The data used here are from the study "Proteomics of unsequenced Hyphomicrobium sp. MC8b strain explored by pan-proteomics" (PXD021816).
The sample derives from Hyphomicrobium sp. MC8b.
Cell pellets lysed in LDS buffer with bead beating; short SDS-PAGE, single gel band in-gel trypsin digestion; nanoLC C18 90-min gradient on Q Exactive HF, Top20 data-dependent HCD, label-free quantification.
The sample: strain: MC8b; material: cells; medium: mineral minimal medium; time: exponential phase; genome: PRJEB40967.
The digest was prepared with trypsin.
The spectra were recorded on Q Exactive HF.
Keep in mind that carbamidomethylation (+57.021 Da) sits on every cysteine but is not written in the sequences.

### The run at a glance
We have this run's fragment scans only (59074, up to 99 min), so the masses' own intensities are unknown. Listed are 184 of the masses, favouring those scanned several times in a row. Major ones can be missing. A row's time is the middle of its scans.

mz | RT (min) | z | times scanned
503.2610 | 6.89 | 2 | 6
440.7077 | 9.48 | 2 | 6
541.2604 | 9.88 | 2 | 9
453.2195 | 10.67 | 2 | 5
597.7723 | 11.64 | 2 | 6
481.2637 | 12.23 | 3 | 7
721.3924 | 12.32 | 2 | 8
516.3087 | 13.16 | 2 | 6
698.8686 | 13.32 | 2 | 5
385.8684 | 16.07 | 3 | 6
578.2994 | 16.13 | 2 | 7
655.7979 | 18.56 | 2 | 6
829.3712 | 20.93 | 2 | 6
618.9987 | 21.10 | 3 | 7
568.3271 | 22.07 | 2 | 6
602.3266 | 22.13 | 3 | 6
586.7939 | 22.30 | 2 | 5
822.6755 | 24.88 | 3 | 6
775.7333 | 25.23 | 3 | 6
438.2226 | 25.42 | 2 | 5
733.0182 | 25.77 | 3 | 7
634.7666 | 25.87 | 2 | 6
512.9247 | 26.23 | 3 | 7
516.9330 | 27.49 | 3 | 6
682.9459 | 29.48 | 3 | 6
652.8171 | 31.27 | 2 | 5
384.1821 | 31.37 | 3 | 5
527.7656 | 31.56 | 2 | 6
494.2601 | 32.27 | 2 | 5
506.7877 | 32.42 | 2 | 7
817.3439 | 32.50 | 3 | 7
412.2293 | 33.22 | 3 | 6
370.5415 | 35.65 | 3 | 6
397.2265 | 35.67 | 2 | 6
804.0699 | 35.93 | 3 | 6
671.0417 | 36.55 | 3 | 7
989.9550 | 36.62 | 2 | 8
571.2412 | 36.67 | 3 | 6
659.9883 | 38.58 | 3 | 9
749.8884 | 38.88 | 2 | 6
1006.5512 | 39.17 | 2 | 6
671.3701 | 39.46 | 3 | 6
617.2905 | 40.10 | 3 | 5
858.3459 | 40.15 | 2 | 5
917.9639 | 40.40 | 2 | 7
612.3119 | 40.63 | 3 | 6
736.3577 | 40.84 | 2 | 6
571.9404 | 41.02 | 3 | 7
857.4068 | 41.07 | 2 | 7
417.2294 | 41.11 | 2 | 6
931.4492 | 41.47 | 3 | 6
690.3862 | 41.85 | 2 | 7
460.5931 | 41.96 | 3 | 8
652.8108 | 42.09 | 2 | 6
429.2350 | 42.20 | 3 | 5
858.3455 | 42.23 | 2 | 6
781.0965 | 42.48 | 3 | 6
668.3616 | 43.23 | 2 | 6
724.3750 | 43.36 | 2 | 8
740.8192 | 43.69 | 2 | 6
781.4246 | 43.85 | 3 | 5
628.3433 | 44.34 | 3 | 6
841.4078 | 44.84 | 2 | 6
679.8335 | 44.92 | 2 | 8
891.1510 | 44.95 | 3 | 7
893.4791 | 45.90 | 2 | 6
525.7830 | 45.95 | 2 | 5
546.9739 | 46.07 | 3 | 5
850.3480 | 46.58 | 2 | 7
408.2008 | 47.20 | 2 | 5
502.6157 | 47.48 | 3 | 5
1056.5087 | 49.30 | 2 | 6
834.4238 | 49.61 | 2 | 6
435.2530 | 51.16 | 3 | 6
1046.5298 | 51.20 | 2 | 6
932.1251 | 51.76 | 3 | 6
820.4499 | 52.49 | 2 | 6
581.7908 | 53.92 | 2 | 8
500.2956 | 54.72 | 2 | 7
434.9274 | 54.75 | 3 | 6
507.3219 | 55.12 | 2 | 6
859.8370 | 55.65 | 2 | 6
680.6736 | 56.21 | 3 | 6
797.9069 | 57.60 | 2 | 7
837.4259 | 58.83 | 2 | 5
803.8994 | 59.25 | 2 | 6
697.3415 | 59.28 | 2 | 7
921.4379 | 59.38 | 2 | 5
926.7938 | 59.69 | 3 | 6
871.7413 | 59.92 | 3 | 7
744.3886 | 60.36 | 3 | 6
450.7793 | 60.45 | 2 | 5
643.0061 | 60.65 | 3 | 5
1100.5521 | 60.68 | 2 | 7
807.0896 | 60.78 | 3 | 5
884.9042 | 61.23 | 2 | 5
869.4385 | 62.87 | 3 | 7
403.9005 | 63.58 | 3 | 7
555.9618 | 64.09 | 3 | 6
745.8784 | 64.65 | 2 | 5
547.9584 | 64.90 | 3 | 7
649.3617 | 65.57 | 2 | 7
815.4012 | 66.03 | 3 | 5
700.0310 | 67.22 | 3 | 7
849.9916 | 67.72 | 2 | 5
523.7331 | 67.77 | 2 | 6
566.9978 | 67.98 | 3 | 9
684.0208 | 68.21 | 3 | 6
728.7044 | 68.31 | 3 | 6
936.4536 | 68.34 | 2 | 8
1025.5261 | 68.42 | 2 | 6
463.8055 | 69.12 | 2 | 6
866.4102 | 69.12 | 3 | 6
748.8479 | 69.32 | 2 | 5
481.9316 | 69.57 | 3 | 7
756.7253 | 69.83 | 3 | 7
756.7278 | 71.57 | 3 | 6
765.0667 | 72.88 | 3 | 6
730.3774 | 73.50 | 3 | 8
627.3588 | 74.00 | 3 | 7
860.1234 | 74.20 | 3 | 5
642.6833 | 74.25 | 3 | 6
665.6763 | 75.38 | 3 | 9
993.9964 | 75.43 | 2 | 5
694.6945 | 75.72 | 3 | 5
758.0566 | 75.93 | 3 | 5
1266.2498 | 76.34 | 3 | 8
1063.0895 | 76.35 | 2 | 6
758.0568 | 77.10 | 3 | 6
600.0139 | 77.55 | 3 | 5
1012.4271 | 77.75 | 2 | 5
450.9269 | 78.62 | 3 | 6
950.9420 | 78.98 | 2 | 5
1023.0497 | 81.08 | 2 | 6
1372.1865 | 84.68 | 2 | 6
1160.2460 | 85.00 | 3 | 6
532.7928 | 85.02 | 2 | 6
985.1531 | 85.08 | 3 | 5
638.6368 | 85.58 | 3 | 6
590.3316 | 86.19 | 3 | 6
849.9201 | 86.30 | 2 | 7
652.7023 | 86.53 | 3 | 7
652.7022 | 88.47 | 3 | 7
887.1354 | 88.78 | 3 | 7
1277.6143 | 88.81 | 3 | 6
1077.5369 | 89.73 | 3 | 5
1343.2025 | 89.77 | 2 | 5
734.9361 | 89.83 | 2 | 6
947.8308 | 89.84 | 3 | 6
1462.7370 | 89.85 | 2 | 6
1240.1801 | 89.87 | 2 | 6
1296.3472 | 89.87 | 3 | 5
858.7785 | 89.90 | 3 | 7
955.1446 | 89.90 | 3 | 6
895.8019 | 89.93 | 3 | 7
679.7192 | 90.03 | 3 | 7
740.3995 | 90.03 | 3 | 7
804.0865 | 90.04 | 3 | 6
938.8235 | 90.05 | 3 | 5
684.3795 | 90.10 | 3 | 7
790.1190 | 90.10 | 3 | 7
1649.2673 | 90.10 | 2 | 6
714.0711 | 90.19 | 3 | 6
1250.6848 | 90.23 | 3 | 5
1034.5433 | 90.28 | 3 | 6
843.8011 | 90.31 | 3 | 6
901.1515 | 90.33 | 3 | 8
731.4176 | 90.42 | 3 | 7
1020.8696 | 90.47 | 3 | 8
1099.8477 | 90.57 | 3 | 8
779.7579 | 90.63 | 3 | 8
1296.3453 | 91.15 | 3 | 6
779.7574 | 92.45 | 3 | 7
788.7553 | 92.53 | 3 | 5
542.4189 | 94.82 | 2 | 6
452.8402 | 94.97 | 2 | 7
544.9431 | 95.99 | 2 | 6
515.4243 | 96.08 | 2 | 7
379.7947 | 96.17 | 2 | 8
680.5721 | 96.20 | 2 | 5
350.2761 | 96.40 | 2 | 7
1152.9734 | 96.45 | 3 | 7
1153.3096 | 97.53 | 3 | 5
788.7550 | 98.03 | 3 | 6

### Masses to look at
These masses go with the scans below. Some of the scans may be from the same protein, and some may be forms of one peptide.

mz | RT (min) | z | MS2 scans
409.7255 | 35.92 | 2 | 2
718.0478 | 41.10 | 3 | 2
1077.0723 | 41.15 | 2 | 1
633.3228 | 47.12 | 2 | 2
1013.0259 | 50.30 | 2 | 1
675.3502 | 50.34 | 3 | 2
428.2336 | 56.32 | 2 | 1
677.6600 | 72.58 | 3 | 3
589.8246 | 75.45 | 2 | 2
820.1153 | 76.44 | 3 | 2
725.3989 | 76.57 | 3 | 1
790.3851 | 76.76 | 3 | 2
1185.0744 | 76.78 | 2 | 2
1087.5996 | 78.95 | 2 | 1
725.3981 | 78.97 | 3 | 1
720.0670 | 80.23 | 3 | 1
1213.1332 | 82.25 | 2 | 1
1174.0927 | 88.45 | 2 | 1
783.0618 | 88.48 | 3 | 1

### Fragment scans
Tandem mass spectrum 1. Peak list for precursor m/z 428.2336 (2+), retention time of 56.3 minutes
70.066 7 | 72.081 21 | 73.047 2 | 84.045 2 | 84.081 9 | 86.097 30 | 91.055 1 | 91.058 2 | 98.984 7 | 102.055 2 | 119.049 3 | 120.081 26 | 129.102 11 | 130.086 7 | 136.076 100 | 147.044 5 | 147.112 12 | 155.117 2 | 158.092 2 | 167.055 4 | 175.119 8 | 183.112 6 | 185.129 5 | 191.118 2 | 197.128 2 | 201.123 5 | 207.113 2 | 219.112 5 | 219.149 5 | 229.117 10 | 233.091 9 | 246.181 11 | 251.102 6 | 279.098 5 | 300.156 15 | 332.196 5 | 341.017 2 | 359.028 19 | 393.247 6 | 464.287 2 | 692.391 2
Annotated peaks: {"147.11": "y1 +K", "246.18": "y2 +V", "393.25": "y3 +F", "464.29": "y4 +A", "692.39": "y6 +DL", "279.10": "b2 +YD", "129.10": "y1-H2O", "130.09": "y1-NH3", "251.10": "a2", "185.13": "int. LA", "191.12": "int. AF-CO", "201.12": "int. DL-CO", "219.11": "int. AF", "229.12": "int. DL", "300.16": "int. DLA", "332.20": "int. LAF", "72.08": "immonium V", "84.08": "immonium K-NH3", "86.10": "immonium L/I", "120.08": "immonium F", "136.08": "immonium Y"}
Assignment: YDLAFVK (prob. 0.95)

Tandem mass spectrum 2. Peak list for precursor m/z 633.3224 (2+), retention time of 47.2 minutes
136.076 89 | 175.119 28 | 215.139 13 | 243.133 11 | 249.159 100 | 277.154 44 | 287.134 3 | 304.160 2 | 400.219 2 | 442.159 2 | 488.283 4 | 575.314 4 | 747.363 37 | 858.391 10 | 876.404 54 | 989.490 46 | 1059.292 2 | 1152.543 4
Annotated peaks: {"175.12": "y1 +R", "304.16": "y2 +E", "488.28": "y4 +AI", "575.31": "y5 +S", "747.36": "y7 +DG", "876.40": "y8 +E", "989.49": "y9 +I", "1152.54": "y10 +Y", "277.15": "b2 +LY", "287.13": "y2-NH3", "400.22": "y3-NH3", "858.39": "y8-H2O", "249.16": "a2", "215.14": "int. IE-CO", "243.13": "int. IE", "136.08": "immonium Y"}
Assignment: LYIEDGSAIER (prob. 0.99)

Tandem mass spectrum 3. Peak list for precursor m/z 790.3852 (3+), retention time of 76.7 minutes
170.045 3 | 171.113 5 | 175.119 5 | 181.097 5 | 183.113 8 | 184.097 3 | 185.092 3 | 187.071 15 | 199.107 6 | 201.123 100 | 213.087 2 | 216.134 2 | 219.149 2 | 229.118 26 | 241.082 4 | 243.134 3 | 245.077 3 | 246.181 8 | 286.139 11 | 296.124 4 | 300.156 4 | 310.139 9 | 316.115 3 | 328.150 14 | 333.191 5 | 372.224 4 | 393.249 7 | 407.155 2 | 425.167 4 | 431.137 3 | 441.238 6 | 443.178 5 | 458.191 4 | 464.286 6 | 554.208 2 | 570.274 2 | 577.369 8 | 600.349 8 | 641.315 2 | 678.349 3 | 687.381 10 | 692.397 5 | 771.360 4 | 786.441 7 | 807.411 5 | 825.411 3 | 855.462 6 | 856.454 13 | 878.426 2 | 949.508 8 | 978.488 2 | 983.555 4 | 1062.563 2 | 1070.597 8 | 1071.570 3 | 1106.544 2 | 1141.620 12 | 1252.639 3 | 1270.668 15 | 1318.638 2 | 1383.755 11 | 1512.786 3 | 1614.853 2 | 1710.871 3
Relative to scan 1, this peptide measures about 1513.68 Da heavier. Recurring here: scan 1's y2, y3, y4 and y6.
Annotated peaks: {"246.18": "y2 +VK", "393.25": "y3 +F", "464.29": "y4 +A", "577.37": "y5 +L", "692.40": "y6 +D", "855.46": "y7 +Y", "983.56": "y8 +K", "1070.60": "y9 +S", "1141.62": "y10 +A", "1270.67": "y11 +E", "1383.76": "y12 +I", "1512.79": "y13 +E", "1710.87": "y15 +PT", "229.12": "b2 +DL", "286.14": "b3 +G", "1252.64": "y11-H2O", "201.12": "a2", "171.11": "int. LG", "181.10": "int. PT-H2O", "185.09": "int. DP-CO", "187.07": "int. GE", "199.11": "int. PT", "213.09": "int. DP", "216.13": "int. SK", "243.13": "int. EI", "245.08": "int. ED", "300.16": "int. LGE", "310.14": "int. PTE-H2O", "316.12": "int. GEE", "328.15": "int. PTE", "431.14": "int. GEED", "443.18": "int. EDPT", "570.27": "int. PTEIE", "641.32": "int. PTEIEA"}
Assignment: DLGEEDPTEIEASKYDLAFVK (prob. 0.99)

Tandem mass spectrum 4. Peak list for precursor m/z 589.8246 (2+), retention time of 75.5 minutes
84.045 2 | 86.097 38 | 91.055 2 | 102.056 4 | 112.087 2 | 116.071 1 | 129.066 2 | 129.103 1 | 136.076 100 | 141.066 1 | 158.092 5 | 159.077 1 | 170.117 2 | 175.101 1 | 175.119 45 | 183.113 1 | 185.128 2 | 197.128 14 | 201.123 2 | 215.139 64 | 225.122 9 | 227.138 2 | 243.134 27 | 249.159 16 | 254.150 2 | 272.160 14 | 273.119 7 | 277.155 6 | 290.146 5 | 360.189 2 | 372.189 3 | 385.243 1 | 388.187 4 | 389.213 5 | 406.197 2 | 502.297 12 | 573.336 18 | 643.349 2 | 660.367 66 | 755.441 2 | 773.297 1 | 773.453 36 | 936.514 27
Annotated peaks: {"175.12": "y1 +R", "290.15": "y2 +D", "389.21": "y3 +V", "502.30": "y4 +L", "573.34": "y5 +A", "660.37": "y6 +S", "773.45": "y7 +L", "936.51": "y8 +Y", "243.13": "b2 +EL", "406.20": "b3 +Y", "158.09": "y1-NH3", "273.12": "y2-NH3", "372.19": "y3-NH3", "755.44": "y7-H2O", "225.12": "b2-H2O", "388.19": "b3-H2O", "102.06": "a1", "215.14": "a2", "141.07": "int. SA-H2O", "159.08": "int. SA", "183.11": "int. LS-H2O", "185.13": "int. AL", "201.12": "int. LS", "249.16": "int. LY-CO", "254.15": "int. LSA-H2O", "272.16": "int. LSA", "277.16": "int. LY", "385.24": "int. LSAL", "84.05": "immonium E-H2O", "86.10": "immonium L/I", "112.09": "immonium R-NH3", "136.08": "immonium Y"}
Assignment: ELYLSALVDR (prob. 0.99)

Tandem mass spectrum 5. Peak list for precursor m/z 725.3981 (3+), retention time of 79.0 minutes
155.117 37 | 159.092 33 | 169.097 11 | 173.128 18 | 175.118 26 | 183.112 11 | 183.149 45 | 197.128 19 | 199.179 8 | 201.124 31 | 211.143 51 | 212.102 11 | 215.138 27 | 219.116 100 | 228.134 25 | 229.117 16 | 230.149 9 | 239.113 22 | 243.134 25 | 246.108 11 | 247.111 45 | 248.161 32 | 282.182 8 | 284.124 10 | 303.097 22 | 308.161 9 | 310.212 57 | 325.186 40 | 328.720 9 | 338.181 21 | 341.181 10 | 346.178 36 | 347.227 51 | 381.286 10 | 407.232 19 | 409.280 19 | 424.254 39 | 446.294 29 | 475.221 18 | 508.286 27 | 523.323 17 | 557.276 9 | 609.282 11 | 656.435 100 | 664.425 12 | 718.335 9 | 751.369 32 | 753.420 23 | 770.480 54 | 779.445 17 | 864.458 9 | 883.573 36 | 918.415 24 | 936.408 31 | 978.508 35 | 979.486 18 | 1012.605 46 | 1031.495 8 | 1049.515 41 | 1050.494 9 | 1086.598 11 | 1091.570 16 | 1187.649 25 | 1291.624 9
Annotated peaks: {"248.16": "y2 +TK", "347.23": "y3 +V", "446.29": "y4 +V", "656.44": "y6 +PL", "328.72": "y6(2+)", "770.48": "y7 +N", "883.57": "y8 +I", "1012.61": "y9 +E", "247.11": "b2 +M(+15.99)V", "346.18": "b3 +V", "475.22": "b4 +E", "718.34": "b6 +KD", "936.41": "b8 +MS", "1049.52": "b9 +L", "1291.62": "b11 +LE", "230.15": "y2-H2O", "215.14": "y4-NH3(2+)", "183.11": "b2-CH4SO", "282.18": "b3-CH4SO", "918.42": "b8-H2O", "1031.50": "b9-H2O", "751.37": "b13-NH3(2+)", "219.12": "a2", "173.13": "int. SL-CO", "183.15": "int. PL-CO", "201.12": "int. SL", "211.14": "int. PL", "212.10": "int. NP", "228.13": "int. IN", "229.12": "int. VE", "243.13": "int. LE", "310.21": "int. PLV", "325.19": "int. INP", "409.28": "int. PLVV", "424.25": "int. NPLV"}
Assignment: M(+15.99)VVEKDMSLLEINPLVVTK (prob. 0.99)

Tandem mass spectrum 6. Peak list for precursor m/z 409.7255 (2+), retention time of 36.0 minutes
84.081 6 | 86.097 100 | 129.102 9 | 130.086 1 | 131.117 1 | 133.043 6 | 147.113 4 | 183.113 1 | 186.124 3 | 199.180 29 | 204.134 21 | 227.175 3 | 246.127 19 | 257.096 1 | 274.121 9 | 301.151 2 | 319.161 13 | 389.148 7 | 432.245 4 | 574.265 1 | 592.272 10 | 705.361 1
Annotated peaks: {"147.11": "y1 +K", "204.13": "y2 +G", "319.16": "y3 +D", "432.25": "y4 +L", "592.27": "y5 +C", "705.36": "y6 +I", "227.18": "b2 +LI", "129.10": "y1-H2O", "130.09": "y1-NH3", "186.12": "y2-H2O", "301.15": "y3-H2O", "574.27": "y5-H2O", "199.18": "a2", "246.13": "int. IC-CO", "274.12": "int. IC", "389.15": "int. CLD", "84.08": "immonium K-NH3", "86.10": "immonium L/I", "133.04": "immonium C(cam)"}
Assignment: LICLDGK (prob. 0.99)

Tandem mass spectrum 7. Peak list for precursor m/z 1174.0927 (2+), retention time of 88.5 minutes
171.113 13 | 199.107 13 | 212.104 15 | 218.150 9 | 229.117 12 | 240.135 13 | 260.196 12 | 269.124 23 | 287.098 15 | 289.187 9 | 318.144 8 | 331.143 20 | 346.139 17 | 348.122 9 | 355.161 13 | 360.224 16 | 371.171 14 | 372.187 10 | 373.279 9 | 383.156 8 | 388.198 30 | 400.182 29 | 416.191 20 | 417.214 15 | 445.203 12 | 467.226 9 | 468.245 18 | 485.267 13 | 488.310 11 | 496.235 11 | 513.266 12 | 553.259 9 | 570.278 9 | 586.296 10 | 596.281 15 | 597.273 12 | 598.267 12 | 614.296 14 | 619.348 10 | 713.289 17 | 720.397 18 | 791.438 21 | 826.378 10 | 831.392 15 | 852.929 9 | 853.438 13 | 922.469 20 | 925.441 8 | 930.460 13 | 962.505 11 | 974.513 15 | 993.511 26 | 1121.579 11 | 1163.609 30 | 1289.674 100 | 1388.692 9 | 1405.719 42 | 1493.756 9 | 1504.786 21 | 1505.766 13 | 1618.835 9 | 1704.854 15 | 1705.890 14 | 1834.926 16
Annotated peaks: {"260.20": "y2 +IK", "373.28": "y3 +I", "488.31": "y4 +D", "619.35": "y5 +M", "720.40": "y6 +T", "791.44": "y7 +A", "922.47": "y8 +M", "993.51": "y9 +A", "1163.61": "y11 +GL", "1405.72": "y14 +NGA", "1504.79": "y15 +V", "1834.93": "y18 +GCL", "974.51": "y19(2+) +I", "229.12": "b2 +LD", "400.18": "b4 +GN", "513.27": "b5 +I", "570.28": "b6 +G", "1388.69": "y14-NH3", "383.16": "b4-NH3", "496.24": "b5-NH3", "553.26": "b6-NH3", "713.29": "b7-NH3", "826.38": "b8-NH3", "925.44": "b9-NH3", "372.19": "a4", "287.10": "int. DGN", "331.14": "int. IGC", "348.12": "int. TMD"}
Assignment: LDGNIGCLVNGAGLAMATMDIIK (prob. 0.99)

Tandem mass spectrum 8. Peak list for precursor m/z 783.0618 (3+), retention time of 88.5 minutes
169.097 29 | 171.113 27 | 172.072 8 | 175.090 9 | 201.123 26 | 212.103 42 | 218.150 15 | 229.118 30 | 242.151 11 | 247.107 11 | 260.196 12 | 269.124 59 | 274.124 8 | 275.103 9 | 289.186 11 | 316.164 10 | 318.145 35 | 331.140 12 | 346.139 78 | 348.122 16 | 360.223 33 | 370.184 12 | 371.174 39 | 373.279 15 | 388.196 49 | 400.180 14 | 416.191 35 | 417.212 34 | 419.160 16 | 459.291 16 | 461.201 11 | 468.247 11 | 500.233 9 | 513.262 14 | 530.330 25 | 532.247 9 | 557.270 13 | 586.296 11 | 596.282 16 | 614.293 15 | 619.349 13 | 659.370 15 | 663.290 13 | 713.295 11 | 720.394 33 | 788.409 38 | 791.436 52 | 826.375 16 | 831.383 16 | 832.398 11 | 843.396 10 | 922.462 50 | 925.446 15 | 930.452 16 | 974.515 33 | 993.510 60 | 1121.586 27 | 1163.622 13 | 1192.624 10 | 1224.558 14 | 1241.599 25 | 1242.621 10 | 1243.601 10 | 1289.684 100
The same neutral mass as scan 7, at another charge and at about the same time. The peaks in common include that scan's y3, y5, y6, y7, y8, y9, y11 and y19(2+).
Annotated peaks: {"260.20": "y2 +IK", "373.28": "y3 +I", "619.35": "y5 +MD", "720.39": "y6 +T", "791.44": "y7 +A", "922.46": "y8 +M", "993.51": "y9 +A", "1163.62": "y11 +GL", "974.52": "y19(2+)", "229.12": "b2 +LD", "400.18": "b4 +GN", "513.26": "b5 +I", "843.40": "b8 +GCL", "1241.60": "b13", "713.30": "b7-NH3", "826.38": "b8-NH3", "925.45": "b9-NH3", "1224.56": "b13-NH3", "201.12": "a2", "242.15": "int. AGL", "274.12": "int. AMA", "331.14": "int. IGC", "348.12": "int. TMD", "419.16": "int. ATMD"}
Assignment: LDGNIGCLVNGAGLAMATMDIIK (prob. 0.90)

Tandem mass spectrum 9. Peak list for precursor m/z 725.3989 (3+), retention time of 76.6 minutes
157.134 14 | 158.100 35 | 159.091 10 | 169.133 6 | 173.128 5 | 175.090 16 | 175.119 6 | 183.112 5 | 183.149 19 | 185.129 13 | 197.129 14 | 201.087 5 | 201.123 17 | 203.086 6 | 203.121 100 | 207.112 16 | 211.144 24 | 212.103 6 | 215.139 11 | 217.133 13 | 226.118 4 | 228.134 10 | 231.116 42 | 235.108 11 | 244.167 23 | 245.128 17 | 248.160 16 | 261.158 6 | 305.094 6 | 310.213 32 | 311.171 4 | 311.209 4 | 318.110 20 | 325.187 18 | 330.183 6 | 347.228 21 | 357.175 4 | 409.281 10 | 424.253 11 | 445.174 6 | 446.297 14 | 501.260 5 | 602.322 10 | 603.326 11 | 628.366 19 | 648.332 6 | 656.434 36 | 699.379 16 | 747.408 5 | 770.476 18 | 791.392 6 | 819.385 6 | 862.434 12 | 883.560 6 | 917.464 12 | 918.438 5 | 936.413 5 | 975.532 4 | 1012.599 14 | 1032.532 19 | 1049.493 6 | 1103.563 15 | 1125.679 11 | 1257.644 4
Same precursor as scan 5, but 2 min earlier. A modification may sit on another residue here, which would move the fragments between the two sites. Shared peaks include that scan's b9, y2, y3, y4, y6, y7, y8 and y9.
Annotated peaks: {"248.16": "y2 +TK", "347.23": "y3 +V", "446.30": "y4 +V", "656.43": "y6 +PL", "770.48": "y7 +N", "883.56": "y8 +I", "1012.60": "y9 +E", "1125.68": "y10 +L", "231.12": "b2 +MV", "330.18": "b3 +V", "936.41": "b8", "1049.49": "b9 +L", "215.14": "y4-NH3(2+)", "203.12": "a2", "310.21": "int. PLV", "325.19": "int. INP", "357.18": "int. EIN", "409.28": "int. PLVV", "424.25": "int. NPLV"}
Assignment: MVVEKDM(+15.99)SLLEINPLVVTK (prob. 0.99)
Likely interfering peptide: LAYAGLDVFAGEPK, 2+, precursor 725.88. Ions: b2 185.13, y2 244.17, y6 648.33, y8 862.43, y10 1032.53, y11 1103.56

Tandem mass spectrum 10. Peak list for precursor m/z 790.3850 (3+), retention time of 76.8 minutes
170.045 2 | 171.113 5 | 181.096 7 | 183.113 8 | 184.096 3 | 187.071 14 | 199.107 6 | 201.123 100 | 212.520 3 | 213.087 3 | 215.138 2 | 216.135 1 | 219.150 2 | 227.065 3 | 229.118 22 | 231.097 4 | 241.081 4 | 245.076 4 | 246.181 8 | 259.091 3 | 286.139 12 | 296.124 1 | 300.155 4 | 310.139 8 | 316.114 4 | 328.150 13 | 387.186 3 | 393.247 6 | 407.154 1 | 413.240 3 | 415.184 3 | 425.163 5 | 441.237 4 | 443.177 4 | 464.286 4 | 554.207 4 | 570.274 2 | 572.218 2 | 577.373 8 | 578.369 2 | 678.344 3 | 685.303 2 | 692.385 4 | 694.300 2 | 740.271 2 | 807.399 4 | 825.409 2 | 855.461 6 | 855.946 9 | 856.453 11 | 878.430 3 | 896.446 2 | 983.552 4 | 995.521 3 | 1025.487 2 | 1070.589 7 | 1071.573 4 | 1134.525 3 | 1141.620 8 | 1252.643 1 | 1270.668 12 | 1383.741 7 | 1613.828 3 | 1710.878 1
Same precursor as scan 3 and at about the same time. Recurring here: that scan's y6, y7, y8, y9, y10, y11, y12 and y15.
Annotated peaks: {"246.18": "y2 +VK", "393.25": "y3 +F", "464.29": "y4 +A", "577.37": "y5 +L", "692.39": "y6 +D", "855.46": "y7 +Y", "983.55": "y8 +K", "1070.59": "y9 +S", "1141.62": "y10 +A", "1270.67": "y11 +E", "1383.74": "y12 +I", "1613.83": "y14 +TE", "1710.88": "y15 +P", "855.95": "y15(2+)", "229.12": "b2 +DL", "286.14": "b3 +G", "415.18": "b4 +E", "1252.64": "y11-H2O", "201.12": "a2", "387.19": "a4", "171.11": "int. LG", "181.10": "int. PT-H2O", "187.07": "int. GE", "199.11": "int. PT", "213.09": "int. DP", "216.14": "int. SK", "227.07": "int. ED-H2O", "231.10": "int. TE", "241.08": "int. EE-H2O", "245.08": "int. ED", "259.09": "int. EE", "300.16": "int. LGE", "310.14": "int. PTE-H2O", "316.11": "int. GEE", "328.15": "int. PTE", "443.18": "int. EDPT", "570.27": "int. PTEIE", "856.45": "y15(2+) isotope"}
Assignment: DLGEEDPTEIEASKYDLAFVK (prob. 0.99)

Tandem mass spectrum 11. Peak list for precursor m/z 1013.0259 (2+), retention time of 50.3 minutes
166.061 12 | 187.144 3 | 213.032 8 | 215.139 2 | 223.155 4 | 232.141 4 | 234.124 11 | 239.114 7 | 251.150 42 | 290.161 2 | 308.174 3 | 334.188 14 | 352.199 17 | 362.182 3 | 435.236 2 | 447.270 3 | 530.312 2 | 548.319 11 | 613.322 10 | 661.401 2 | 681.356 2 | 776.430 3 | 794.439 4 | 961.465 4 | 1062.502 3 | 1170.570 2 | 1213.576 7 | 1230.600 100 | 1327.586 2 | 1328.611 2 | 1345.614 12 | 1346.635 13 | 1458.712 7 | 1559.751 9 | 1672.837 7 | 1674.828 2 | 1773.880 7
Annotated peaks: {"232.14": "y2 +GR", "613.32": "y5 +PFH", "961.47": "y8 +GYQ", "1062.50": "y9 +T", "1230.60": "y11 +PA", "1345.61": "y12 +D", "1458.71": "y13 +I", "1559.75": "y14 +T", "1672.84": "y15 +L", "1773.88": "y16 +T", "251.15": "b2 +IH", "352.20": "b3 +T", "794.44": "b7", "1213.58": "y11-NH3", "1328.61": "y12-NH3", "334.19": "b3-H2O", "447.27": "b4-H2O", "548.32": "b5-H2O", "661.40": "b6-H2O", "776.43": "b7-H2O", "223.16": "a2", "187.14": "int. TL-CO", "215.14": "int. TL", "239.11": "int. HT"}
Assignment: IHTLTIDPATGYQPFHGR picked at isotope +1 (prob. 0.99)

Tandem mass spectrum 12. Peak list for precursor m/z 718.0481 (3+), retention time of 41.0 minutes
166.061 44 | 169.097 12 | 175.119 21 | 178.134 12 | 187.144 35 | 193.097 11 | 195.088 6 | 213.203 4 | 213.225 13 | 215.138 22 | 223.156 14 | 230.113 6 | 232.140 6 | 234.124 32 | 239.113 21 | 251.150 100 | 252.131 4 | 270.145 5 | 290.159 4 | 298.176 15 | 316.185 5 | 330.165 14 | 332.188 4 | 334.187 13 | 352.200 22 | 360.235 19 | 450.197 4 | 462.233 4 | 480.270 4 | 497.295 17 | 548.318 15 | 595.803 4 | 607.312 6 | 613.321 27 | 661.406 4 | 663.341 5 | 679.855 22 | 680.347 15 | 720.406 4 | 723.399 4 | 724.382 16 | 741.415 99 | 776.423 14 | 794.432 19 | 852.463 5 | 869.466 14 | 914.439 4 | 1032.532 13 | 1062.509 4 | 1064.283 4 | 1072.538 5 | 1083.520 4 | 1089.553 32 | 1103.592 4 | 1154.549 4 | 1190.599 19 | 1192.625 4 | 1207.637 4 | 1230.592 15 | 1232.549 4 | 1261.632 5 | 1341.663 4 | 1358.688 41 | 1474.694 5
Annotated peaks: {"360.24": "y3 +GRK", "497.30": "y4 +H", "741.42": "y6 +PF", "869.47": "y7 +Q", "1032.53": "y8 +Y", "1089.55": "y9 +G", "1190.60": "y10 +T", "595.80": "y10(2+)", "1261.63": "y11 +A", "1358.69": "y12 +P", "679.86": "y12(2+)", "680.35": "y18(3+)", "251.15": "b2 +IH", "352.20": "b3 +T", "794.43": "b7", "480.27": "y4-NH3", "724.38": "y6-NH3", "852.46": "y7-NH3", "1072.54": "y9-NH3", "1341.66": "y12-NH3", "334.19": "b3-H2O", "548.32": "b5-H2O", "661.41": "b6-H2O", "776.42": "b7-H2O", "223.16": "a2", "169.10": "int. PA", "187.14": "int. TL-CO", "195.09": "int. HG", "215.14": "int. TL", "230.11": "int. ATG", "239.11": "int. HT", "252.13": "int. PAT-H2O", "270.15": "int. PAT", "298.18": "int. TLT-H2O", "316.19": "int. TLT", "330.17": "int. TID", "450.20": "int. TGYQ"}
Assignment: IHTLTIDPATGYQPFHGRK (prob. 0.99)

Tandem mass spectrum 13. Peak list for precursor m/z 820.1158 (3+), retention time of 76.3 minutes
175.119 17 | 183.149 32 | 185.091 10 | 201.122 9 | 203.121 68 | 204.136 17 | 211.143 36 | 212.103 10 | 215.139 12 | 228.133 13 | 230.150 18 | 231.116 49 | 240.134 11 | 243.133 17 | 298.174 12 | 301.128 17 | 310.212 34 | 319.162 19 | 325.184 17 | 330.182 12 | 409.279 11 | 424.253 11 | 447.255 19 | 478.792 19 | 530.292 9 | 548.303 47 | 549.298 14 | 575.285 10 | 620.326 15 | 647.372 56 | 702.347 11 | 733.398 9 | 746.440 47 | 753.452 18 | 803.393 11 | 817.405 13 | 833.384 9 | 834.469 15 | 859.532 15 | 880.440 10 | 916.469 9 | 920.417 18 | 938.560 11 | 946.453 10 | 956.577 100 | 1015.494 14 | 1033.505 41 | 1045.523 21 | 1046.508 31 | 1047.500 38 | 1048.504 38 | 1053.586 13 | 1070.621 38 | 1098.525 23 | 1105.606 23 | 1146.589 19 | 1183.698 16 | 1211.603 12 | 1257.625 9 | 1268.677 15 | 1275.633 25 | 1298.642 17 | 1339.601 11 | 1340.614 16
Annotated peaks: {"204.14": "y2 +GK", "319.16": "y3 +D", "447.26": "y4 +K", "548.30": "y5 +T", "647.37": "y6 +V", "746.44": "y7 +V", "859.53": "y8 +L", "956.58": "y9 +P", "478.79": "y9(2+)", "1070.62": "y10 +N", "1183.70": "y11 +I", "231.12": "b2 +MV", "330.18": "b3 +V", "702.35": "b6 +EKD", "833.38": "b7 +M", "920.42": "b8 +S", "1033.51": "b9 +L", "1146.59": "b10 +L", "1275.63": "b11 +E", "530.29": "y5-H2O", "938.56": "y9-H2O", "1053.59": "y10-NH3", "1105.61": "y20-H2O(2+)", "1015.49": "b9-H2O", "1257.63": "b11-H2O", "203.12": "a2", "183.15": "int. PL-CO", "201.12": "int. SL", "211.14": "int. PL", "212.10": "int. NP", "215.14": "int. LE-CO", "228.13": "int. IN", "230.15": "int. TK", "243.13": "int. LE", "310.21": "int. PLV", "325.18": "int. INP", "409.28": "int. PLVV", "424.25": "int. NPLV"}
Assignment: MVVEKDMSLLEINPLVVTKDGK (prob. 0.99)

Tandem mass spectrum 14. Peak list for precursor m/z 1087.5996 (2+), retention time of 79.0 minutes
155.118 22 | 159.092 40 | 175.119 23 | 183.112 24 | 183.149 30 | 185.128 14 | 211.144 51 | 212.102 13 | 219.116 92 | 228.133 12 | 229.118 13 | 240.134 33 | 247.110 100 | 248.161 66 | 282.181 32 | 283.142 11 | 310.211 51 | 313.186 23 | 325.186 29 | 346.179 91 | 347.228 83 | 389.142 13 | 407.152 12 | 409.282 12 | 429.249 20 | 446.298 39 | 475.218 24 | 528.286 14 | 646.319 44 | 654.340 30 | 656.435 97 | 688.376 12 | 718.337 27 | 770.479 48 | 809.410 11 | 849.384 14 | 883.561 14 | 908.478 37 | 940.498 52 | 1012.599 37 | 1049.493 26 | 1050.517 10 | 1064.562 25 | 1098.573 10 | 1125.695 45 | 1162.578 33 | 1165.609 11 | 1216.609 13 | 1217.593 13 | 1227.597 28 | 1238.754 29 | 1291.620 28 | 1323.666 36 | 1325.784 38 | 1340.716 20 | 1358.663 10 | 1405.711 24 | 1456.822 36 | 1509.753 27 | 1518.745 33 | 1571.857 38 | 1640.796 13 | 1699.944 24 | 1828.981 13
The same neutral mass as scan 9, in a different charge state, but 2 min later. A modification may sit on another residue here, which would move the fragments between the two sites. Shared peaks include that scan's y2, y3, y4, y6, y7, y8, y9 and y10.
Annotated peaks: {"248.16": "y2 +TK", "347.23": "y3 +V", "446.30": "y4 +V", "656.44": "y6 +PL", "770.48": "y7 +N", "883.56": "y8 +I", "1012.60": "y9 +E", "1125.70": "y10 +L", "1238.75": "y11 +L", "1325.78": "y12 +S", "1456.82": "y13 +M", "1571.86": "y14 +D", "1699.94": "y15 +K", "1828.98": "y16 +E", "247.11": "b2 +M(+15.99)V", "346.18": "b3 +V", "475.22": "b4 +E", "718.34": "b6 +KD", "849.38": "b7 +M", "1049.49": "b9 +SL", "1162.58": "b10 +L", "1291.62": "b11 +E", "646.32": "b11(2+)", "1518.75": "b13 +IN", "183.11": "b2-CH4SO", "282.18": "b3-CH4SO", "654.34": "b6-CH4SO", "219.12": "a2", "183.15": "int. PL-CO", "211.14": "int. PL", "212.10": "int. NP", "228.13": "int. IN", "229.12": "int. VE", "310.21": "int. PLV", "325.19": "int. INP", "409.28": "int. PLVV"}
Assignment: M(+15.99)VVEKDMSLLEINPLVVTK (prob. 0.99)

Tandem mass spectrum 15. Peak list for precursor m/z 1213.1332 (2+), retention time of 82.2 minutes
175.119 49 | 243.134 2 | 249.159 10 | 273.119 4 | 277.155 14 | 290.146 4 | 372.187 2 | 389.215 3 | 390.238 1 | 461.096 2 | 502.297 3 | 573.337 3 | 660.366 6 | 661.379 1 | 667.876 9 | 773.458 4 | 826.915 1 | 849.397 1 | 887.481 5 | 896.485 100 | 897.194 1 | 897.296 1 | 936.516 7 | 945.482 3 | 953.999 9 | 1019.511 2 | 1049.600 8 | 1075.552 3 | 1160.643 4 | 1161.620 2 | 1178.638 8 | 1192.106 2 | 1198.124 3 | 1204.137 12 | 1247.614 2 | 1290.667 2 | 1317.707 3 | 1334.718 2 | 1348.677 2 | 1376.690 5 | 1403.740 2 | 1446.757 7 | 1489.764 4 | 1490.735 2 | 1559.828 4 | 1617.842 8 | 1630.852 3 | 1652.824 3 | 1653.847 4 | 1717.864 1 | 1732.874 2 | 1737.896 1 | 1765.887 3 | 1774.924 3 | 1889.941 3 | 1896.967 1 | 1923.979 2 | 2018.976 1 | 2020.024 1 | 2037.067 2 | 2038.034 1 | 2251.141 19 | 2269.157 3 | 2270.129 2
Relative to scan 4, the neutral mass is about 1246.62 Da heavier. Shared peaks include scan 4's y1, y2, y3, y4, y5, y6, y7 and y8. Moved by the same mass: scan 4's b2 to 1489.76 (b13 here), b3 to 1652.82 (b14 here).
Annotated peaks: {"175.12": "y1 +R", "290.15": "y2 +D", "389.22": "y3 +V", "502.30": "y4 +L", "573.34": "y5 +A", "660.37": "y6 +S", "773.46": "y7 +L", "936.52": "y8 +Y", "1049.60": "y9 +L", "1178.64": "y10 +E", "667.88": "y11(2+) +R", "896.49": "y16(2+)", "954.00": "y17(2+) +D", "277.16": "b2 +LY", "390.24": "b3 +I", "849.40": "b8", "1247.61": "b11 +IER", "1376.69": "b12 +E", "1489.76": "b13 +L", "1652.82": "b14 +Y", "826.92": "b14(2+)", "1765.89": "b15 +L", "1923.98": "b17 +SA", "2037.07": "b18 +L", "2251.14": "b20 +VD", "273.12": "y2-NH3", "372.19": "y3-NH3", "1160.64": "y10-H2O", "1161.62": "y10-NH3", "1317.71": "y11-NH3", "1446.76": "y12-NH3", "1559.83": "y13-NH3", "1774.92": "y16-NH3", "887.48": "y16-H2O(2+)", "1889.94": "y17-NH3", "945.48": "y17-NH3(2+)", "2018.98": "y18-NH3", "2020.02": "b18-NH3", "249.16": "a2", "1348.68": "a12", "1204.14": "precursor-H2O(2+)", "243.13": "int. IE"}
Assignment: LYIEDGSAIERELYLSALVDR (prob. 0.99)

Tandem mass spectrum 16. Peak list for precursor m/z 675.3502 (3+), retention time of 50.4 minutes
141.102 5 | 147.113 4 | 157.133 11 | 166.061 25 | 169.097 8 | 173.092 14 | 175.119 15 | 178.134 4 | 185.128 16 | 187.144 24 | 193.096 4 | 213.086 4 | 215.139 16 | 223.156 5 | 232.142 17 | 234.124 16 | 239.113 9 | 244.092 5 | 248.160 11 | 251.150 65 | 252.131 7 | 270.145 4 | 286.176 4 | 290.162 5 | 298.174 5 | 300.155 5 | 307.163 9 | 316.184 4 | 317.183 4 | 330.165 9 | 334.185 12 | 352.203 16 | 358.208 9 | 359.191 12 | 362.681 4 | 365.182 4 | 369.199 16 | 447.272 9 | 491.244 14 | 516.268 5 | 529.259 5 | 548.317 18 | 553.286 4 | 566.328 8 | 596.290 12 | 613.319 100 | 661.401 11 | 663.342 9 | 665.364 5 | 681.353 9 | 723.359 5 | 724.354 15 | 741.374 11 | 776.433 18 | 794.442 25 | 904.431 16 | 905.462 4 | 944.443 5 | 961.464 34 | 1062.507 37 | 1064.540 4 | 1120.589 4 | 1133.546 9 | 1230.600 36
Compared with scan 12, this peptide measures about 128.09 Da lighter. Shared peaks include that scan's b2, b3 and b7. Shifted by that mass: that scan's y3 to 232.14 (y2 here), y4 to 369.20 (y3 here), y6 to 613.32 (y5 here), y7 to 741.37 (y6 here), y8 to 904.43 (y7 here).
Annotated peaks: {"175.12": "y1 +R", "232.14": "y2 +G", "369.20": "y3 +H", "516.27": "y4 +F", "613.32": "y5 +P", "307.16": "y5(2+)", "741.37": "y6 +Q", "904.43": "y7 +Y", "961.46": "y8 +G", "1062.51": "y9 +T", "1133.55": "y10 +A", "1230.60": "y11 +P", "251.15": "b2 +IH", "352.20": "b3 +T", "566.33": "b5 +LT", "794.44": "b7 +ID", "1120.59": "b11", "596.29": "y5-NH3", "724.35": "y6-NH3", "362.68": "y6-NH3(2+)", "944.44": "y8-NH3", "334.19": "b3-H2O", "447.27": "b4-H2O", "548.32": "b5-H2O", "661.40": "b6-H2O", "776.43": "b7-H2O", "223.16": "a2", "141.10": "int. PA-CO", "169.10": "int. PA", "173.09": "int. AT", "187.14": "int. TL-CO", "213.09": "int. DP", "215.14": "int. TL", "239.11": "int. HT", "270.15": "int. PAT", "298.17": "int. TLT-H2O", "316.18": "int. TLT", "330.17": "int. TID"}
Assignment: IHTLTIDPATGYQPFHGR (prob. 0.99)

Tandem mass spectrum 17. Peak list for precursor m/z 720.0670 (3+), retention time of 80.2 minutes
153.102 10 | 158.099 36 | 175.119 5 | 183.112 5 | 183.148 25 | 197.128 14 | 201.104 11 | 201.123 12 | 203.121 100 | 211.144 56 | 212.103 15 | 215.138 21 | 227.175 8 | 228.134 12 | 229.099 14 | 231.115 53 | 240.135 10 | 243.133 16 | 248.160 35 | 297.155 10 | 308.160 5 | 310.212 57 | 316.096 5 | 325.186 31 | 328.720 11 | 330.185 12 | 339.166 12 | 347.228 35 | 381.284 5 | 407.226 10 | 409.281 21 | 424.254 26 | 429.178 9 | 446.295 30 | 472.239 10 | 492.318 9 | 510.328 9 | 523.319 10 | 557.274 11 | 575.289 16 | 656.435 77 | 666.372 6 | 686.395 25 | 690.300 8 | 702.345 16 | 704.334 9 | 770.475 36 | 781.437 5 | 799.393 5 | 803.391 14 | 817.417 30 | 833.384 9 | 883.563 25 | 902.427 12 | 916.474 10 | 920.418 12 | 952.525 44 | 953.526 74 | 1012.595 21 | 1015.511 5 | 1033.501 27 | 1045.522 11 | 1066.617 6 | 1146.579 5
Against scan 5, this peptide measures about 15.99 Da lighter. The peaks in common include scan 5's y2, y3, y4, y6, y6(2+), y7, y8 and y9. Moved by the same mass: scan 5's b2 to 231.12, b3 to 330.19, b6 to 702.35, b8 to 920.42, b9 to 1033.50.
Annotated peaks: {"248.16": "y2 +TK", "347.23": "y3 +V", "446.30": "y4 +V", "656.44": "y6 +PL", "328.72": "y6(2+)", "770.48": "y7 +N", "883.56": "y8 +I", "1012.60": "y9 +E", "231.12": "b2 +MV", "330.19": "b3 +V", "702.35": "b6 +EKD", "833.38": "b7 +M", "920.42": "b8 +S", "1033.50": "b9 +L", "1146.58": "b10 +L", "215.14": "y4-NH3(2+)", "203.12": "a2", "183.11": "int. SL-H2O", "183.15": "int. PL-CO", "201.12": "int. SL", "211.14": "int. PL", "212.10": "int. NP", "227.18": "int. LL", "228.13": "int. IN", "243.13": "int. LE", "310.21": "int. PLV", "325.19": "int. INP", "409.28": "int. PLVV", "424.25": "int. NPLV", "472.24": "int. VEKD", "510.33": "int. PLVVT"}
Assignment: MVVEKDMSLLEINPLVVTK (prob. 0.99)

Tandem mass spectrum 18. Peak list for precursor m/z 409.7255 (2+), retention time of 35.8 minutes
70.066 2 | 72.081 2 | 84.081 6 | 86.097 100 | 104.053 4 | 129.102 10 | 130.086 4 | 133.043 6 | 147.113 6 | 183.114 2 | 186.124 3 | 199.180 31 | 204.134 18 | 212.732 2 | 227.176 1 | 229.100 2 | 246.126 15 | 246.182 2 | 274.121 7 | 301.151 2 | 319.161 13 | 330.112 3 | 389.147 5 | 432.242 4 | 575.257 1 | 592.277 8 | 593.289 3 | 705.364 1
Same precursor as scan 6 and at about the same time. The peaks in common include that scan's b2, y1, y2, y3, y4, y5 and y6.
Annotated peaks: {"147.11": "y1 +K", "204.13": "y2 +G", "319.16": "y3 +D", "432.24": "y4 +L", "592.28": "y5 +C", "705.36": "y6 +I", "227.18": "b2 +LI", "129.10": "y1-H2O", "130.09": "y1-NH3", "186.12": "y2-H2O", "301.15": "y3-H2O", "575.26": "y5-NH3", "199.18": "a2", "246.13": "int. IC-CO", "274.12": "int. IC", "389.15": "int. CLD", "84.08": "immonium K-NH3", "86.10": "immonium L/I", "133.04": "immonium C(cam)"}
Assignment: LICLDGK (prob. 0.99)

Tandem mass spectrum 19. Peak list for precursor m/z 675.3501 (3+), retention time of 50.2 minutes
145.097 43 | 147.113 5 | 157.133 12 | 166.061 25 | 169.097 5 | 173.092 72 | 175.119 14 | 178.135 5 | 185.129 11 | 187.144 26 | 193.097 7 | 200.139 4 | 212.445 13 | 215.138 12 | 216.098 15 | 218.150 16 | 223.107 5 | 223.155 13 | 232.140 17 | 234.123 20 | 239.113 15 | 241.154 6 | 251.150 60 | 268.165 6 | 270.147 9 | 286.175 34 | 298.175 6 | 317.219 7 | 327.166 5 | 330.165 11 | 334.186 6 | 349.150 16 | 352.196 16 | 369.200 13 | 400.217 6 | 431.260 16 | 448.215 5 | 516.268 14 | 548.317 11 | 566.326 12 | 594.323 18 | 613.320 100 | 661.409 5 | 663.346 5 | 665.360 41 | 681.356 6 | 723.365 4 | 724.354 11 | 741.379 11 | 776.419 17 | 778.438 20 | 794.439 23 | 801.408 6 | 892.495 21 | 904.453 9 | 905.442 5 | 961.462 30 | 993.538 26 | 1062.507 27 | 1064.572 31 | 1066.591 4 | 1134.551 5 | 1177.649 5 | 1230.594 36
The same precursor as scan 16 and at about the same time. Recurring here: scan 16's y2, y3, y4, y5, y6, y8, y9 and y11.
Annotated peaks: {"175.12": "y1 +R", "232.14": "y2 +G", "369.20": "y3 +H", "516.27": "y4 +F", "613.32": "y5 +P", "741.38": "y6 +Q", "961.46": "y8 +GY", "1062.51": "y9 +T", "1230.59": "y11 +PA", "251.15": "b2 +IH", "352.20": "b3 +T", "566.33": "b5 +LT", "794.44": "b7 +ID", "724.35": "y6-NH3", "334.19": "b3-H2O", "548.32": "b5-H2O", "661.41": "b6-H2O", "776.42": "b7-H2O", "223.16": "a2", "169.10": "int. PA", "187.14": "int. TL-CO", "215.14": "int. TL", "239.11": "int. HT", "270.15": "int. PAT", "327.17": "int. PATG", "330.17": "int. TID", "349.15": "int. GYQ"}
Assignment: IHTLTIDPATGYQPFHGR (prob. 0.98)
Likely interfering peptide: TALATNIAYNVAK, 2+, precursor 675.38. Ions: y1 147.11, b2 173.09, y2 218.15, b3 286.18, y3 317.22, y4 431.26, y5 594.32, y6 665.36, y9 993.54, y10 1064.57, y11 1177.65

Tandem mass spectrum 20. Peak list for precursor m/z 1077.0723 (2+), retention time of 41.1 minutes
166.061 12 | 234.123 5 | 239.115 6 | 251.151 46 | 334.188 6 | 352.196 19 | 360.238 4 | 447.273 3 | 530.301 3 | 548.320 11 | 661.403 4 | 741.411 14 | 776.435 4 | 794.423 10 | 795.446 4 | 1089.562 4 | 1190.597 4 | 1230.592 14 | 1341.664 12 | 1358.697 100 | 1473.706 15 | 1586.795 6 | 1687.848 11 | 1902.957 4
Annotated peaks: {"360.24": "y3 +GRK", "741.41": "y6 +PFH", "1089.56": "y9 +GYQ", "1190.60": "y10 +T", "1358.70": "y12 +PA", "1473.71": "y13 +D", "1586.80": "y14 +I", "1687.85": "y15 +T", "251.15": "b2 +IH", "352.20": "b3 +T", "1341.66": "y12-NH3", "334.19": "b3-H2O", "447.27": "b4-H2O", "548.32": "b5-H2O", "661.40": "b6-H2O", "776.44": "b7-H2O", "239.12": "int. HT"}
Assignment: IHTLTIDPATGYQPFHGRK picked at isotope +1 (prob. 0.99)

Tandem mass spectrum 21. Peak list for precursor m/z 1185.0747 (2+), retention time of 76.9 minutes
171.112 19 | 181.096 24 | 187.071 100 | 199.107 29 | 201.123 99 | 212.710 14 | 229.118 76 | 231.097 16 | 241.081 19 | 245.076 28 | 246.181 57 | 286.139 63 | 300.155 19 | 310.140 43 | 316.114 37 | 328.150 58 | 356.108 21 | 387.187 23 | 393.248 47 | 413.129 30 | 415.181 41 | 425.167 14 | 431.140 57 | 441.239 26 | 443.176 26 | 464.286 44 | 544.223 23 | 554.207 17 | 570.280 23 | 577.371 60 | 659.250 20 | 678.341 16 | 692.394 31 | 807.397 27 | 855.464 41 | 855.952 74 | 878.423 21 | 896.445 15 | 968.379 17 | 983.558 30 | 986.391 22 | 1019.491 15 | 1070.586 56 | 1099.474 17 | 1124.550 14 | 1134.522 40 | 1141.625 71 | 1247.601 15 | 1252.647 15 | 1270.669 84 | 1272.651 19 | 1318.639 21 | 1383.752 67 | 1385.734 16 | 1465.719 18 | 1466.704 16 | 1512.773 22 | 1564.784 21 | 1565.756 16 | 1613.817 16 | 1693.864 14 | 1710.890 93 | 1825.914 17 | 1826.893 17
The same neutral mass as scan 3, at another charge and at about the same time. Shared peaks include that scan's y7, y8, y9, y10, y11, y12, y13 and y15.
Annotated peaks: {"246.18": "y2 +VK", "393.25": "y3 +F", "464.29": "y4 +A", "577.37": "y5 +L", "692.39": "y6 +D", "855.46": "y7 +Y", "983.56": "y8 +K", "1070.59": "y9 +S", "1141.63": "y10 +A", "1270.67": "y11 +E", "1383.75": "y12 +I", "1512.77": "y13 +E", "1613.82": "y14 +T", "1710.89": "y15 +P", "855.95": "y15(2+)", "1825.91": "y16 +D", "229.12": "b2 +DL", "286.14": "b3 +G", "415.18": "b4 +E", "544.22": "b5 +E", "659.25": "b6 +D", "986.39": "b9 +PTE", "1099.47": "b10 +I", "1252.65": "y11-H2O", "1693.86": "y15-NH3", "968.38": "b9-H2O", "201.12": "a2", "387.19": "a4", "171.11": "int. LG", "181.10": "int. PT-H2O", "187.07": "int. GE", "199.11": "int. PT", "231.10": "int. TE", "245.08": "int. ED", "300.16": "int. LGE", "310.14": "int. PTE-H2O", "316.11": "int. GEE", "328.15": "int. PTE", "431.14": "int. GEED", "443.18": "int. EDPT", "570.28": "int. PTEIE"}
Assignment: DLGEEDPTEIEASKYDLAFVK (prob. 0.99)

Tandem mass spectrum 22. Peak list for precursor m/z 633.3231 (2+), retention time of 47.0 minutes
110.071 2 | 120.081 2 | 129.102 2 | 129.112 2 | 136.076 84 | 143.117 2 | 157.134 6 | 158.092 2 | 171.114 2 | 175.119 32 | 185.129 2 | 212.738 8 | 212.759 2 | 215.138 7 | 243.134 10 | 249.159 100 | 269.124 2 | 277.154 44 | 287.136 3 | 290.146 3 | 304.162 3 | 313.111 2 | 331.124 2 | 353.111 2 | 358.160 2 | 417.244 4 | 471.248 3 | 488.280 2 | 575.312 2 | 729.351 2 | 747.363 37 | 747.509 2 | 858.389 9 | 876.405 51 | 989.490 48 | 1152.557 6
The same precursor as scan 2 and at about the same time. Recurring here: that scan's y1, y2, y4, y5, y7, y8, y9 and y10.
Annotated peaks: {"175.12": "y1 +R", "304.16": "y2 +E", "417.24": "y3 +I", "488.28": "y4 +A", "575.31": "y5 +S", "747.36": "y7 +DG", "876.41": "y8 +E", "989.49": "y9 +I", "1152.56": "y10 +Y", "277.15": "b2 +LY", "158.09": "y1-NH3", "287.14": "y2-NH3", "729.35": "y7-H2O", "858.39": "y8-H2O", "249.16": "a2", "157.13": "int. AI-CO", "185.13": "int. AI", "215.14": "int. IE-CO", "243.13": "int. IE", "331.12": "int. DGSA", "358.16": "int. IED", "129.11": "immonium R", "136.08": "immonium Y"}
Assignment: LYIEDGSAIER (prob. 0.99)

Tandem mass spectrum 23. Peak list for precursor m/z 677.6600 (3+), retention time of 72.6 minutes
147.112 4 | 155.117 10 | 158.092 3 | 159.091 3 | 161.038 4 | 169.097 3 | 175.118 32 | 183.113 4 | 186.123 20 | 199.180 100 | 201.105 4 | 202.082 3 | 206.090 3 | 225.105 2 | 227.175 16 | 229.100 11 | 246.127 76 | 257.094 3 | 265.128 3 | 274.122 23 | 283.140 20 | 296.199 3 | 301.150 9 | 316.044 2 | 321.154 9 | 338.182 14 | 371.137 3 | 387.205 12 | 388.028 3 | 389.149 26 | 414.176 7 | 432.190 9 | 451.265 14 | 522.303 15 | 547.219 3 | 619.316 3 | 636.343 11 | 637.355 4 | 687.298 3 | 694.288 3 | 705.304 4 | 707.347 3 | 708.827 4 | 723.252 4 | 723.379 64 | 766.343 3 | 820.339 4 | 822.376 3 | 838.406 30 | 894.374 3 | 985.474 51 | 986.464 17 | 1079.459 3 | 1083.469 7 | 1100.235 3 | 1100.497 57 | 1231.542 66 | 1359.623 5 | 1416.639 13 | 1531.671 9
Relative to scan 6, this peptide measures about 1212.52 Da heavier. Shared peaks include that scan's b2. Moved by the same mass: that scan's y1 to 1359.62 (y11 here), y2 to 1416.64 (y12 here), y3 to 1531.67 (y13 here).
Annotated peaks: {"175.12": "y1 +R", "338.18": "y2 +Y", "451.27": "y3 +L", "522.30": "y4 +A", "636.34": "y5 +N", "723.38": "y6 +S", "838.41": "y7 +D", "985.47": "y8 +F", "1100.50": "y9 +N(+0.98)", "1231.54": "y10 +M", "1359.62": "y11 +K", "1416.64": "y12 +G", "708.83": "y12(2+)", "1531.67": "y13 +D", "766.34": "y13(2+)", "227.18": "b2 +LI", "387.21": "b3 +C", "158.09": "y1-NH3", "321.15": "y2-NH3", "619.32": "y5-NH3", "1083.47": "y9-NH3", "894.37": "y15-NH3(2+)", "199.18": "a2", "186.12": "int. GK", "202.08": "int. SN", "246.13": "int. IC-CO", "274.12": "int. IC", "301.15": "int. DGK", "389.15": "int. CLD", "432.19": "int. DGKM"}
Assignment: LICLDGKMN(+0.98)FDSNALYR (prob. 0.98)

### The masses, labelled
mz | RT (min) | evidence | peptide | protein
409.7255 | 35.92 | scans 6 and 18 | LICLDGK | sucC
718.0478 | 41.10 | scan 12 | IHTLTIDPATGYQPFHGRK | sucC
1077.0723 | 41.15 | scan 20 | IHTLTIDPATGYQPFHGRK picked at isotope +1 | sucC
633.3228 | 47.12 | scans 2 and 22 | LYIEDGSAIER | a variant or close relative of sucC
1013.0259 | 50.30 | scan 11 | IHTLTIDPATGYQPFHGR picked at isotope +1 | sucC
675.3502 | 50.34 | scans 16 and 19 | IHTLTIDPATGYQPFHGR | sucC
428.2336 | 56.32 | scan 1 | YDLAFVK | sucC
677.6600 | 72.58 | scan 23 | LICLDGKMN(+0.98)FDSNALYR | sucC
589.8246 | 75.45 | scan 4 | ELYLSALVDR | sucC
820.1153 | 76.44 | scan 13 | MVVEKDMSLLEINPLVVTKDGK | sucC
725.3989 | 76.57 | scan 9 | MVVEKDM(+15.99)SLLEINPLVVTK | sucC
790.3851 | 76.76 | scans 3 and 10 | DLGEEDPTEIEASKYDLAFVK | sucC
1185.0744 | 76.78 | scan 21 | DLGEEDPTEIEASKYDLAFVK | sucC
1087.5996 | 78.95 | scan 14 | M(+15.99)VVEKDMSLLEINPLVVTK | sucC
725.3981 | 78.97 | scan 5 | M(+15.99)VVEKDMSLLEINPLVVTK | sucC
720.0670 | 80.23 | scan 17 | MVVEKDMSLLEINPLVVTK | sucC
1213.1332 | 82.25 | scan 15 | LYIEDGSAIERELYLSALVDR | a variant or close relative of sucC
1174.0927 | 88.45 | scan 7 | LDGNIGCLVNGAGLAMATMDIIK | sucC
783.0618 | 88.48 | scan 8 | LDGNIGCLVNGAGLAMATMDIIK | sucC

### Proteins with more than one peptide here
- Scans 1, 2, 3, 4, 5, 6, 7, 8, 9, 10, 11, 12, 13, 14, 15, 16, 17, 18, 19, 20, 21, 22 and 23: 12 peptides of Succinate--CoA ligase [ADP-forming] subunit beta (sucC, A0A1I7NSH0, Hyphomicrobium facile) or of its close relatives.